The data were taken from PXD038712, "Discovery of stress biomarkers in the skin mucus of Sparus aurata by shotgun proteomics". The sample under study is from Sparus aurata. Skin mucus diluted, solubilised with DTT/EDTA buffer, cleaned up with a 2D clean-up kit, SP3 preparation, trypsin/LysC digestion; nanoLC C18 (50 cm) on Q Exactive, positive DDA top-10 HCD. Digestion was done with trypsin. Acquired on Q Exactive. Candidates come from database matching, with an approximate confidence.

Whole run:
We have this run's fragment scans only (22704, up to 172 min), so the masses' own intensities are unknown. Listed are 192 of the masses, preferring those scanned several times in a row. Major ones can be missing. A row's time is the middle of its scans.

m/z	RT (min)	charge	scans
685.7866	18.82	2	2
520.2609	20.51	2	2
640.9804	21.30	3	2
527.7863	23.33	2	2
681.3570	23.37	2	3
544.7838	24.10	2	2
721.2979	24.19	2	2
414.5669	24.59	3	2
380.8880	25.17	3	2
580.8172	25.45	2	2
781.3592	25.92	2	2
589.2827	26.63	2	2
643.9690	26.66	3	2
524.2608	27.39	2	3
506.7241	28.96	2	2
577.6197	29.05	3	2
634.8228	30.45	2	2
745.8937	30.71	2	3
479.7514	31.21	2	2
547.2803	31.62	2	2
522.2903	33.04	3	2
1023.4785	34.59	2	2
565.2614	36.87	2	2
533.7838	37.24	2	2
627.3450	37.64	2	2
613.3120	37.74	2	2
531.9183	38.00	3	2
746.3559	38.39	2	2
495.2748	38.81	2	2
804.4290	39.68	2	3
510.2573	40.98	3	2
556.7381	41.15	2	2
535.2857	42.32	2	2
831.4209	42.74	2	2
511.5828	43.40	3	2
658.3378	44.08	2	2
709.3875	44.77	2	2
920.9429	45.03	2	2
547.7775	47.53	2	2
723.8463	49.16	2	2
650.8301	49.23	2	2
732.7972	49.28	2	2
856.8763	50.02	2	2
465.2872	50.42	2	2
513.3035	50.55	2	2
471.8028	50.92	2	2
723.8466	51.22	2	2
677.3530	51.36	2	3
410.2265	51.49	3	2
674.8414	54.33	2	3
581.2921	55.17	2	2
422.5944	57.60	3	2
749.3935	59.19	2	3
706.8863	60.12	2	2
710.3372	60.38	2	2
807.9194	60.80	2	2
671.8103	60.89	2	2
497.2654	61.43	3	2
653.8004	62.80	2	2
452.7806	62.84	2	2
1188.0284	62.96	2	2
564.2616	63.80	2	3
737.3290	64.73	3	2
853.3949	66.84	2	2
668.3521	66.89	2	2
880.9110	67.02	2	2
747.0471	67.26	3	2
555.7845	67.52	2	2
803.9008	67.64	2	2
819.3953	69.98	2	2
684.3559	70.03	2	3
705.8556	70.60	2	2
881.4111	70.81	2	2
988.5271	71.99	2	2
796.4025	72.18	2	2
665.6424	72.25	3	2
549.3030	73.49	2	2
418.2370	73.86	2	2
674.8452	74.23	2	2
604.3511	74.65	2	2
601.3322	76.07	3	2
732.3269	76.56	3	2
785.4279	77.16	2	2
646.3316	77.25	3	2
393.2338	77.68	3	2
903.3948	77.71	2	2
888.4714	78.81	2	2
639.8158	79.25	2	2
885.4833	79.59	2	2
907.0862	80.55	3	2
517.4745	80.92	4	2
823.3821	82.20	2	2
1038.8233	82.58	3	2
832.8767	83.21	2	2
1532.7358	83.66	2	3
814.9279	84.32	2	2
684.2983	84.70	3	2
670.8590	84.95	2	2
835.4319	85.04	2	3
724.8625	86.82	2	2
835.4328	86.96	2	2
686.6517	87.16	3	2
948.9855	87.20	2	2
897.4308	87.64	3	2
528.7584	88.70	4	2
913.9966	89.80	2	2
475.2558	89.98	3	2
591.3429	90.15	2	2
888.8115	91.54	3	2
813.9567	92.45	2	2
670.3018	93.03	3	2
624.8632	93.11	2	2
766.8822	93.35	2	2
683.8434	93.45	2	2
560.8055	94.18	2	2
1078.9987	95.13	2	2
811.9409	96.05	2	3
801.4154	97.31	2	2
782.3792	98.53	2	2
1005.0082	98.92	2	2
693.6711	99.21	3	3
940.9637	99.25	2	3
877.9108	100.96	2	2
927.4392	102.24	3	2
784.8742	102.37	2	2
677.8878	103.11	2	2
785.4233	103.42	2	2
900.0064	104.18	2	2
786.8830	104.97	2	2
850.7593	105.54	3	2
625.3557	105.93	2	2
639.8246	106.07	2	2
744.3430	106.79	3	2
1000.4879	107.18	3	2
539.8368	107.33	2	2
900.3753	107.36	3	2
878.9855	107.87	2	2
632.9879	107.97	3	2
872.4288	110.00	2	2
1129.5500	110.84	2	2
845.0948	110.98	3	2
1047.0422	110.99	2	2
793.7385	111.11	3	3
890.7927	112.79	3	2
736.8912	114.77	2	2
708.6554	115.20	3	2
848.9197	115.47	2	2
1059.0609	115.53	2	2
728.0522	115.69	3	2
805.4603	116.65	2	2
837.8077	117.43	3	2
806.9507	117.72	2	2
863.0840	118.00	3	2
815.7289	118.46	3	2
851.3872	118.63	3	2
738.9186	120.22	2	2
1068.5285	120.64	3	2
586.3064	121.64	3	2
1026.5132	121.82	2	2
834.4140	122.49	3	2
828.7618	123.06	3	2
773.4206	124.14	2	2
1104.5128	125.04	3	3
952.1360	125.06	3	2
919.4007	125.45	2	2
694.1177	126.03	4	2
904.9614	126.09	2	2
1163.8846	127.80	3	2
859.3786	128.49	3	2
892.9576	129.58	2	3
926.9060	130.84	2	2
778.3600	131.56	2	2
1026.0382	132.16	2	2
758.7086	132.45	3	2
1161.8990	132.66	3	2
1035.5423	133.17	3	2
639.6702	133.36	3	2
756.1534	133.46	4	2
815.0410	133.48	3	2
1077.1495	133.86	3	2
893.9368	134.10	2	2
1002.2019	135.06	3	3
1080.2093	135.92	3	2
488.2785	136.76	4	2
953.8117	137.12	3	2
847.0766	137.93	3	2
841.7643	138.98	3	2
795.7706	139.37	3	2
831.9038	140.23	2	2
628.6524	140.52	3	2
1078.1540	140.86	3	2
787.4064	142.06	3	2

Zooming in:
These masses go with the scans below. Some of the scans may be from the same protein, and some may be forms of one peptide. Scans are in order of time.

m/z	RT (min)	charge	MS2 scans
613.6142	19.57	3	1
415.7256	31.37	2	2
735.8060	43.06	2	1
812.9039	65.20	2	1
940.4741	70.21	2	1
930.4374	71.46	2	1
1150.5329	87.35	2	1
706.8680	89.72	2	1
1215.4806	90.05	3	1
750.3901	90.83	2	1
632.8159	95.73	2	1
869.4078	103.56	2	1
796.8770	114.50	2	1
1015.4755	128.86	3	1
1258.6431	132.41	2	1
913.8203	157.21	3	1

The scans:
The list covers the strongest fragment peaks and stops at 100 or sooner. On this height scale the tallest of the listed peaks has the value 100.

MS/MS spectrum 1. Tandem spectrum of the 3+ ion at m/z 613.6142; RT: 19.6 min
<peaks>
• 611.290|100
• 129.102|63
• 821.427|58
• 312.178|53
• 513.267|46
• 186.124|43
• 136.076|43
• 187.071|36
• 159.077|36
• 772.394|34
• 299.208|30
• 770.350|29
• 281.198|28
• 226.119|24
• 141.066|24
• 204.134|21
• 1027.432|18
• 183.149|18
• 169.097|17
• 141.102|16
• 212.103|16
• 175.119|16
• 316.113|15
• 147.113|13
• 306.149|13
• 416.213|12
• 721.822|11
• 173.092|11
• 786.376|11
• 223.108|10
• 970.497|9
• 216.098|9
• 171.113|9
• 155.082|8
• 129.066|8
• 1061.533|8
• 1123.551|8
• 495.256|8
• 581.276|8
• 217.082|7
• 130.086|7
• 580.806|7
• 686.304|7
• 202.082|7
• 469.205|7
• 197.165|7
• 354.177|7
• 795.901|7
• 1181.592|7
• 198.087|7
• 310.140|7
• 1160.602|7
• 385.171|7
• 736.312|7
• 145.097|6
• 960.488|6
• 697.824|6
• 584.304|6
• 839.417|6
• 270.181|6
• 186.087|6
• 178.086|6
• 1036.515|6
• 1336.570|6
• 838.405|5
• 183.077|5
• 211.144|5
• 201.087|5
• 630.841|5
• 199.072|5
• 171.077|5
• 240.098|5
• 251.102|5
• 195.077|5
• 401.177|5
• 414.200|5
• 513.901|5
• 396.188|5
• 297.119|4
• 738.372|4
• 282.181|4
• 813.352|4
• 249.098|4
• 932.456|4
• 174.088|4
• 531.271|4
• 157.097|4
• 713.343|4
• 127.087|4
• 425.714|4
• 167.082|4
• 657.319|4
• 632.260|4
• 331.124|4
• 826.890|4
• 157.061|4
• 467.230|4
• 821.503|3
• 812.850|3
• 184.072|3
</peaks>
Peaks accounted for: no ion series assigned
Best match: unassigned

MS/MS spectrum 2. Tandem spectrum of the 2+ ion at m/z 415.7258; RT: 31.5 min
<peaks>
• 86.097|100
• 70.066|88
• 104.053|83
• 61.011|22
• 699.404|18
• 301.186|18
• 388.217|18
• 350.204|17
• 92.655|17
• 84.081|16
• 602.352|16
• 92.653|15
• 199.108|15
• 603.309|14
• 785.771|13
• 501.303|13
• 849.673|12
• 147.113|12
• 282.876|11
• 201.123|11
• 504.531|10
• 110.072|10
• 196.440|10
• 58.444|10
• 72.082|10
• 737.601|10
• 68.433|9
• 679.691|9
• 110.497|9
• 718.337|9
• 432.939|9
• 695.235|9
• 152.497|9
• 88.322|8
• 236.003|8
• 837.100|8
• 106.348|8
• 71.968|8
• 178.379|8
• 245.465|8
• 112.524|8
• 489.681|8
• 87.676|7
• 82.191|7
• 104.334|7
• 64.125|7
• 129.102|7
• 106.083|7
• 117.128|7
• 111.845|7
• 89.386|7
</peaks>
Peaks accounted for: y1 +K (147.113) | y3 +GP (301.186) | y4 +S (388.217) | y5 +I (501.303) | y6 +T (602.352) | y7 +P (699.404) | y7(2+) (350.204) | y1-H2O (129.102) | internal-PT (199.108) | internal-IS (201.123) | P immonium (70.066) | K-NH3 immonium (84.081) | L/I immonium (86.097) | M immonium (104.053)
Best match: MPTISGPK
Probability: 0.99

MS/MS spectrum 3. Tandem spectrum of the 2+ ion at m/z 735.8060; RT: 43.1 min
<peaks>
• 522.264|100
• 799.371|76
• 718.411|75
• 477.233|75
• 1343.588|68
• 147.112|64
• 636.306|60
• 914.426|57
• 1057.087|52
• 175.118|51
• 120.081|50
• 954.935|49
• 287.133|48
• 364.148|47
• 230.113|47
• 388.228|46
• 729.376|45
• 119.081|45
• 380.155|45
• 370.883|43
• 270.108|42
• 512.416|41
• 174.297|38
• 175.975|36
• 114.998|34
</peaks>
Peaks accounted for: y1 +R (175.118) | y4 +PSY (522.264) | y5 +N (636.306) | y6 +Y (799.371) | b3 +(pyro)-QAS (270.108) | b4-H2O (380.155) | internal-ASQ (287.133)
Best match: (pyro)-QASQC(cam)NYNPSYR
Probability: 0.90

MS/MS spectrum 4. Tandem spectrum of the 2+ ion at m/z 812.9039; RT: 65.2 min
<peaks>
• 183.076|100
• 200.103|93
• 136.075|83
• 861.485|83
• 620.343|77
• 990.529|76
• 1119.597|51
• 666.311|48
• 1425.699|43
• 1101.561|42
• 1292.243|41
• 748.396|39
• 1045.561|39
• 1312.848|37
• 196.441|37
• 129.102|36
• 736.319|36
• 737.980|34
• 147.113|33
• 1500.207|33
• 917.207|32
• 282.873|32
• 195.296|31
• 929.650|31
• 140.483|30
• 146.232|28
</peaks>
Peaks accounted for: y1 +K (147.113) | y5 (620.343) | y6 +Q (748.396) | y7 +L (861.485) | y8 +E (990.529) | y12 (1425.699) | b2 +AQ (200.103) | y1-H2O (129.102) | y9-NH3 (1101.561) | b2-NH3 (183.076) | Y immonium (136.075)
Best match: AQGSYQELQTMQIK
Probability: 0.90

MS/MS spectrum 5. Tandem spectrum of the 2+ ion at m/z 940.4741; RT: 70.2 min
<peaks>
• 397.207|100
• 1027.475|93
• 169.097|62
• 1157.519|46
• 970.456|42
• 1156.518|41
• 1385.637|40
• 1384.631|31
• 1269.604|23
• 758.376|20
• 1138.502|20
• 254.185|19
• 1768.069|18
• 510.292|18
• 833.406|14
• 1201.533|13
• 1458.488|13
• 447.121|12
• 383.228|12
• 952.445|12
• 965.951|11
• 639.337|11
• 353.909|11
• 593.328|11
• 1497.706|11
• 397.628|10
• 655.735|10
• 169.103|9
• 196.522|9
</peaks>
Peaks accounted for: y7 (758.376) | y9 +PD (970.456) | y10 +G (1027.475) | y11 +E (1156.518) | y12 +I (1269.604) | y13 +D (1384.631) | y14 +I (1497.706) | y16(2+) +PA (833.406) | b4 (383.228) | y9-H2O (952.445) | y11-H2O (1138.502) | b6-H2O (593.328) | internal-PA (169.097) | internal-PAID (397.207) | internal-PAIDI (510.292) | internal-PAIDIE (639.337) | y11 M+1 (1157.519) | y13 M+1 (1385.637)
Best match: LTPAIDIEGPDTNNQGPK
Probability: 0.90

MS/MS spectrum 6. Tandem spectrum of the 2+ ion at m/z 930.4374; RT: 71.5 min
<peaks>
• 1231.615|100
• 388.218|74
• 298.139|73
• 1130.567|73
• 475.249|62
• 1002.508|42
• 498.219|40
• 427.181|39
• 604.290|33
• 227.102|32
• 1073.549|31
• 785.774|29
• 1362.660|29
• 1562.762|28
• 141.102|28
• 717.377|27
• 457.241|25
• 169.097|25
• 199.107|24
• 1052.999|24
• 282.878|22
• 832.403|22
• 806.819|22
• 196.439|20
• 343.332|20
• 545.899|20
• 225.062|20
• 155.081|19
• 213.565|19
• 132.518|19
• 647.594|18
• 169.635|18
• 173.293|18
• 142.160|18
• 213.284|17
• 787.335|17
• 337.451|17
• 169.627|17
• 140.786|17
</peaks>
Peaks accounted for: y4 (388.218) | y5 +S (475.249) | y6 +E (604.290) | y7 +I (717.377) | y8 +D (832.403) | y10 +GI (1002.508) | y11 +A (1073.549) | y12 +G (1130.567) | y13 +T (1231.615) | y14 +M (1362.660) | b2 +AP (169.097) | b3 +E (298.139) | b5 +AE (498.219) | b8 +MTG (787.335) | y5-H2O (457.241) | a2 (141.102) | internal-PE-CO (199.107) | internal-PE (227.102) | internal-PEAE (427.181)
Best match: APEAEMTGAGIDIESPSGK
Probability: 0.98

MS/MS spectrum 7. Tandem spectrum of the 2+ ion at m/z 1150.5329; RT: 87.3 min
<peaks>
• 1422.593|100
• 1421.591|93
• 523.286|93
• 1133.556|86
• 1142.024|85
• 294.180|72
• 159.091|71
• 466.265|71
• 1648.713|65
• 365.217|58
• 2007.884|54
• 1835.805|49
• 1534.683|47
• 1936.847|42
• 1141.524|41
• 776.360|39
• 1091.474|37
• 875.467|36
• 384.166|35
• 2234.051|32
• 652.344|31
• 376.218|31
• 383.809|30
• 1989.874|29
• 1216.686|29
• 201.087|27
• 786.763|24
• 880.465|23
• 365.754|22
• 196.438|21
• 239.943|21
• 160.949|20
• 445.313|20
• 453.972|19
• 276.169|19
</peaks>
Peaks accounted for: y2 +FK (294.180) | y3 +A (365.217) | y4 +T (466.265) | y5 +W (652.344) | b2 +EA (201.087) | b9 (1091.474) | b12 +NTD (1421.591) | b13 +I (1534.683) | b14 +N (1648.713) | y2-H2O (276.169) | precursor-H2O(2+) (1141.524) | precursor-NH3(2+) (1142.024) | W immonium (159.091) | b12 M+1 (1422.593)
Best match: EAYNQVRDDNTDINWTAFK
Probability: 0.90

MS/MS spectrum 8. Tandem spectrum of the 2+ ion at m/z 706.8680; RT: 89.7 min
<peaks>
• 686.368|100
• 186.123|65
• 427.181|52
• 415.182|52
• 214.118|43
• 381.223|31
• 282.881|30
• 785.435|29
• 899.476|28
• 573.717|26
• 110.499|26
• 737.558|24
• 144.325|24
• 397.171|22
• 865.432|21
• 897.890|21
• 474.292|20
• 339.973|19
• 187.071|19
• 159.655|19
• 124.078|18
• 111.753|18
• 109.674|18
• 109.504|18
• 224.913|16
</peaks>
Peaks accounted for: y4 (474.292) | y6 +PD (686.368) | y7 +V (785.435) | y8 +N (899.476) | b2 +AD (187.071) | b4 +ID (415.182) | b4-H2O (397.171) | internal-PDVD (427.181)
Best match: ADIDVNVPDVDIK
Probability: 0.99

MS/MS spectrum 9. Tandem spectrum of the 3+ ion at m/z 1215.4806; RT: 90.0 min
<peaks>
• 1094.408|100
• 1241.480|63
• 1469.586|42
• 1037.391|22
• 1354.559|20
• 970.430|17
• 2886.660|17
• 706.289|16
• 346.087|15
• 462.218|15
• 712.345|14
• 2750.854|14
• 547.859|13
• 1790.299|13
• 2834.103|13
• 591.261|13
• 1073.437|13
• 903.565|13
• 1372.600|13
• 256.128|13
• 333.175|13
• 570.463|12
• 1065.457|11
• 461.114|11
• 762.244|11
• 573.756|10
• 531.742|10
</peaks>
Peaks accounted for: y3 +ADK (333.175) | y4 +E (462.218) | y5 +E (591.261) | y6 +D (706.289) | y9 +SDE (1037.391) | y10 +G (1094.408) | y11 +F (1241.480) | y12 +L (1354.559) | y13 +D (1469.586) | b12 (1372.600) | b3-H2O (256.128) | internal-DDD (346.087) | internal-DDDD (461.114) | internal-PVKEEE (712.345)
Best match: SSVPVKEEEEEEDDDDDDIDLFGSDEDEEADK
Probability: 0.90

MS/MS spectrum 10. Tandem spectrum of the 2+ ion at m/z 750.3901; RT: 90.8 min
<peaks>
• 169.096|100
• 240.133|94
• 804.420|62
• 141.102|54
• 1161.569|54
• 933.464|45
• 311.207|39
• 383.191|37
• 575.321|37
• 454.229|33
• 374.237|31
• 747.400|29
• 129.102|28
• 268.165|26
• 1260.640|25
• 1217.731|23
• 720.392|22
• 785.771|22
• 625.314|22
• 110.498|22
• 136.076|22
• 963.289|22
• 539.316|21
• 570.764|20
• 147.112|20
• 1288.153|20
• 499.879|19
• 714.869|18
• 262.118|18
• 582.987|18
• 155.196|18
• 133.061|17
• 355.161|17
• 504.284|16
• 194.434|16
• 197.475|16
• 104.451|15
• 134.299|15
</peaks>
Peaks accounted for: y1 +K (147.112) | y3 +NI (374.237) | y6 +PEF (747.400) | y7 +G (804.420) | y8 +E (933.464) | y10 +DI (1161.569) | y11 +V (1260.640) | y13(2+) +PA (714.869) | b2 +AP (169.096) | b3 +A (240.133) | b5 +VD (454.229) | y1-H2O (129.102) | y4-NH3 (504.284) | a2 (141.102) | internal-FN (262.118) | internal-PAV (268.165) | internal-PAVD (383.191) | internal-PAVDIE (625.314)
Best match: APAVDIEGPEFNIK
Probability: 0.99

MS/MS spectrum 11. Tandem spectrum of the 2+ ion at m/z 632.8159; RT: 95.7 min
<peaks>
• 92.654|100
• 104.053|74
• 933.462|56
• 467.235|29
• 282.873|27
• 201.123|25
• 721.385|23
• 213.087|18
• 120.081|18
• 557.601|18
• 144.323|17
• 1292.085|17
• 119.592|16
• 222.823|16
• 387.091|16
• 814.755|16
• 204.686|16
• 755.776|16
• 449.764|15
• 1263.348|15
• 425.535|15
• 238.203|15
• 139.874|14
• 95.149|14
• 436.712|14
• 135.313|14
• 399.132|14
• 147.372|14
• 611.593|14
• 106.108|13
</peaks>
Peaks accounted for: y6 (721.385) | y8 +PD (933.462) | y8(2+) (467.235) | b2 +IS (201.123) | M immonium (104.053) | F immonium (120.081)
Best match: ISMPDVDFNVK
Probability: 0.90

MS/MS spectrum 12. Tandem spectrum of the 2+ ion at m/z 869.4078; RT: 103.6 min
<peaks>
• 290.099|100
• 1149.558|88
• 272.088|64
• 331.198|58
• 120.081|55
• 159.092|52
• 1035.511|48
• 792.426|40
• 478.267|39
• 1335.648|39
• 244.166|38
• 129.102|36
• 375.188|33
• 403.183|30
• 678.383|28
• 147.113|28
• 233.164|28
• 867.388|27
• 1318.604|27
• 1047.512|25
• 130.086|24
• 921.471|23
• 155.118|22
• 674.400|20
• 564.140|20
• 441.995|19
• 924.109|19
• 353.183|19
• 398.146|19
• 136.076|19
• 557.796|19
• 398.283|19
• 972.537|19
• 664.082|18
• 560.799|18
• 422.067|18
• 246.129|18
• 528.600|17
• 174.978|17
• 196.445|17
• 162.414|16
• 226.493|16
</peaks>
Peaks accounted for: y1 +K (147.113) | y2 +P (244.166) | y3 +S (331.198) | y4 +F (478.267) | y6 +SL (678.383) | y7 +N (792.426) | y8 +E (921.471) | y9 +N (1035.511) | y10 +N (1149.558) | b3 +SSD (290.099) | b4 +L (403.183) | y1-H2O (129.102) | y1-NH3 (130.086) | y11-NH3 (1318.604) | b3-H2O (272.088) | a4 (375.188) | F immonium (120.081) | W immonium (159.092)
Best match: SSDLWNNENSLFSPK
Probability: 0.99

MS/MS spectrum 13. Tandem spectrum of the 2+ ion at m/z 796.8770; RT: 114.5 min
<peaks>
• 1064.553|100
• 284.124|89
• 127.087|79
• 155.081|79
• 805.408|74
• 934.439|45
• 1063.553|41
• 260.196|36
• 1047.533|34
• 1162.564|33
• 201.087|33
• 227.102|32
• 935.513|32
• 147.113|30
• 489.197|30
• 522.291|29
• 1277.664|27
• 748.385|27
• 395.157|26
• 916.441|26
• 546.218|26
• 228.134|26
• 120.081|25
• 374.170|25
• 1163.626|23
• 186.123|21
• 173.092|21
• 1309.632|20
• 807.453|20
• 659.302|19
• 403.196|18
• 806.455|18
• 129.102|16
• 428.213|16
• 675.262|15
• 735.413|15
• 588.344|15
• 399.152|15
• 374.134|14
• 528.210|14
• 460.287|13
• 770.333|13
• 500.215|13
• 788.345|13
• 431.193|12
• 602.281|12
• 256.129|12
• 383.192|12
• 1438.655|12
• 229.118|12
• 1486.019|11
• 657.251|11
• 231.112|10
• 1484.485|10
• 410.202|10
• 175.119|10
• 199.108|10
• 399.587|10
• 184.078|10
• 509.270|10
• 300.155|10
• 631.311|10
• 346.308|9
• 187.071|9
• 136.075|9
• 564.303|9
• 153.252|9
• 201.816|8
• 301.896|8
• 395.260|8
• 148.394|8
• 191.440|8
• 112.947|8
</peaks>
Peaks accounted for: y1 +K (147.113) | y2 +I (260.196) | y4 +FD (522.291) | y6 +PE (748.385) | y7 +G (805.408) | y9 +IE (1047.533) | y10 +D (1162.564) | y11 +F (1309.632) | b2 +GP (155.081) | b3 +E (284.124) | b4 +F (431.193) | b5 +D (546.218) | b6 +I (659.302) | b7 +E (788.345) | y1-H2O (129.102) | y8-H2O (916.441) | b5-H2O (528.210) | b7-H2O (770.333) | a2 (127.087) | a3 (256.129) | a4 (403.196) | a6 (631.311) | internal-EG (187.071) | internal-PE-CO (199.108) | internal-PE (227.102) | internal-DI (229.118) | internal-IEG (300.155) | internal-PEF (374.170) | internal-PEFD (489.197) | internal-PEFDI (602.281) | F immonium (120.081)
Best match: GPEFDIEGPEFDIK
Probability: 0.99
Probably co-isolated: EAINVEQAFQTIAR, charge 2, m/z 795.42; its peaks: y1 (175.119) | b2 (201.087) | b4 (428.213) | y4 (460.287) | y5 (588.344) | y6 (735.413) | y7 (806.455) | y9 (1063.553)

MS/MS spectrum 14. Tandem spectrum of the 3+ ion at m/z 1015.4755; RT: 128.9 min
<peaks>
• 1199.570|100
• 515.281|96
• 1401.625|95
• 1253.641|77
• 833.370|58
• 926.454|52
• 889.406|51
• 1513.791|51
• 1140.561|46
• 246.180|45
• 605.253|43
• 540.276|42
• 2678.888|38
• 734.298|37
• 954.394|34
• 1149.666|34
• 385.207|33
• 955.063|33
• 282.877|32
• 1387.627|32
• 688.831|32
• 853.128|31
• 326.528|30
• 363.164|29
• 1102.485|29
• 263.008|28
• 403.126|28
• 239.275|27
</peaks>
Peaks accounted for: y2 +VK (246.180) | y5 +GPD (515.281) | y8 +NME (889.406) | y11 +PNV (1199.570) | y13 +DS (1401.625) | b6 (605.253) | b8 +DL (833.370) | internal-PSAGLN (540.276)
Best match: GEGFDVDLPSAGLNASIDSPNVNMEGPDVK
Probability: 0.60

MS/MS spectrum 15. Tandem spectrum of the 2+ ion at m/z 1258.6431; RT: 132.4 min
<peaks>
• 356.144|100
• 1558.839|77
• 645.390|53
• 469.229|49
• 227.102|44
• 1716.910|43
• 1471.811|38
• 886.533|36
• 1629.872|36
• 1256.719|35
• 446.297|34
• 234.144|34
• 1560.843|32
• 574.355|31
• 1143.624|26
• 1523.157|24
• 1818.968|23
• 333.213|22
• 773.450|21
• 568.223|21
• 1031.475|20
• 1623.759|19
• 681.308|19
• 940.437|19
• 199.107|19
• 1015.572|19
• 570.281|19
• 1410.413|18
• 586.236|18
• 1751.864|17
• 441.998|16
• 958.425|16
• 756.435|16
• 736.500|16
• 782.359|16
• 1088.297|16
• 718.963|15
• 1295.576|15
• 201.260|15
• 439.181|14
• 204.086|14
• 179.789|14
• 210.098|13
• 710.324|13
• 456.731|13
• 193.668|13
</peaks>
Peaks accounted for: y2 +SK (234.144) | y3 +V (333.213) | y4 +L (446.297) | y5 +Q (574.355) | y6 +A (645.390) | y7 +Q (773.450) | y8 +L (886.533) | y9 +E (1015.572) | y10 +Q (1143.624) | y11 +L (1256.719) | y13 +SQ (1471.811) | y14 +S (1558.839) | y15 +A (1629.872) | y16 +S (1716.910) | b5 (586.236) | b9 (958.425) | b4-H2O (439.181) | b5-H2O (568.223) | b6-H2O (681.308) | b7-H2O (782.359) | internal-TP (199.107) | internal-PE (227.102) | internal-PEE (356.144) | internal-PEEL (469.229)
Best match: ETPEELTSASSQLQELQAQLVSK
Probability: 0.99

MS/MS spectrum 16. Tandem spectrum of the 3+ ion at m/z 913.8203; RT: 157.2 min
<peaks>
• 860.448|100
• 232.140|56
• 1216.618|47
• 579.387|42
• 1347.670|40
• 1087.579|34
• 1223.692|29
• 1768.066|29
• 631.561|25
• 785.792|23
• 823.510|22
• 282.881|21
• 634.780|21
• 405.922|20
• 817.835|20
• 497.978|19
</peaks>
Peaks accounted for: y2 +GR (232.140) | y8 (860.448) | y10 +NI (1087.579) | y11 +E (1216.618) | y12 +M (1347.670) | b6 (579.387) | b8 +LM (823.510)
Best match: APILLALMAGEAAGIMENISDDVIVGR
Probability: 0.90

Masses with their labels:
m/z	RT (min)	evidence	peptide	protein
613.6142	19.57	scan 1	unknown	-
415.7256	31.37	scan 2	MPTISGPK	AHNAK
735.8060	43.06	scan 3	(pyro)-QASQC(cam)NYNPSYR	CTSS
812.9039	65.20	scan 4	AQGSYQELQTMQIK	KTN1
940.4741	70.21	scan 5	LTPAIDIEGPDTNNQGPK	AHNAK
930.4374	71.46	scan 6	APEAEMTGAGIDIESPSGK	AHNAK
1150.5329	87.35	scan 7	EAYNQVRDDNTDINWTAFK	COTL1
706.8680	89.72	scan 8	ADIDVNVPDVDIK	AHNAK
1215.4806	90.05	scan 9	SSVPVKEEEEEEDDDDDDIDLFGSDEDEEADK	EEF1D
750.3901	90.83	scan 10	APAVDIEGPEFNIK	AHNAK
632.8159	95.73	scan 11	ISMPDVDFNVK	AHNAK
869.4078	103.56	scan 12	SSDLWNNENSLFSPK	tmpoa
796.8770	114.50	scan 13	GPEFDIEGPEFDIK	AHNAK
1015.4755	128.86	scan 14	GEGFDVDLPSAGLNASIDSPNVNMEGPDVK (uncertain)	AHNAK, if the peptide is right
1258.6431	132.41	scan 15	ETPEELTSASSQLQELQAQLVSK	KTN1
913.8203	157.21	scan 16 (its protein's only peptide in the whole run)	APILLALMAGEAAGIMENISDDVIVGR	KDM1A (rests on one peptide)

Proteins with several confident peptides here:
- Scans 2, 5, 6, 8, 10, 11 and 13: 7 peptides of AHNAK nucleoprotein (AHNAK, A0A671VWS5). These scans cover residues 680-697, 2365-2377, 2635-2642, 3047-3057, 3835-3848, 5198-5216 and 5732-5745 of its 6582 residues. Scan 14 may belong here too.
- Scans 4 and 15: 2 peptides of Kinectin 1 (KTN1, A0A671USY5). These scans cover residues 434-447 and 843-865 of its 1242 residues.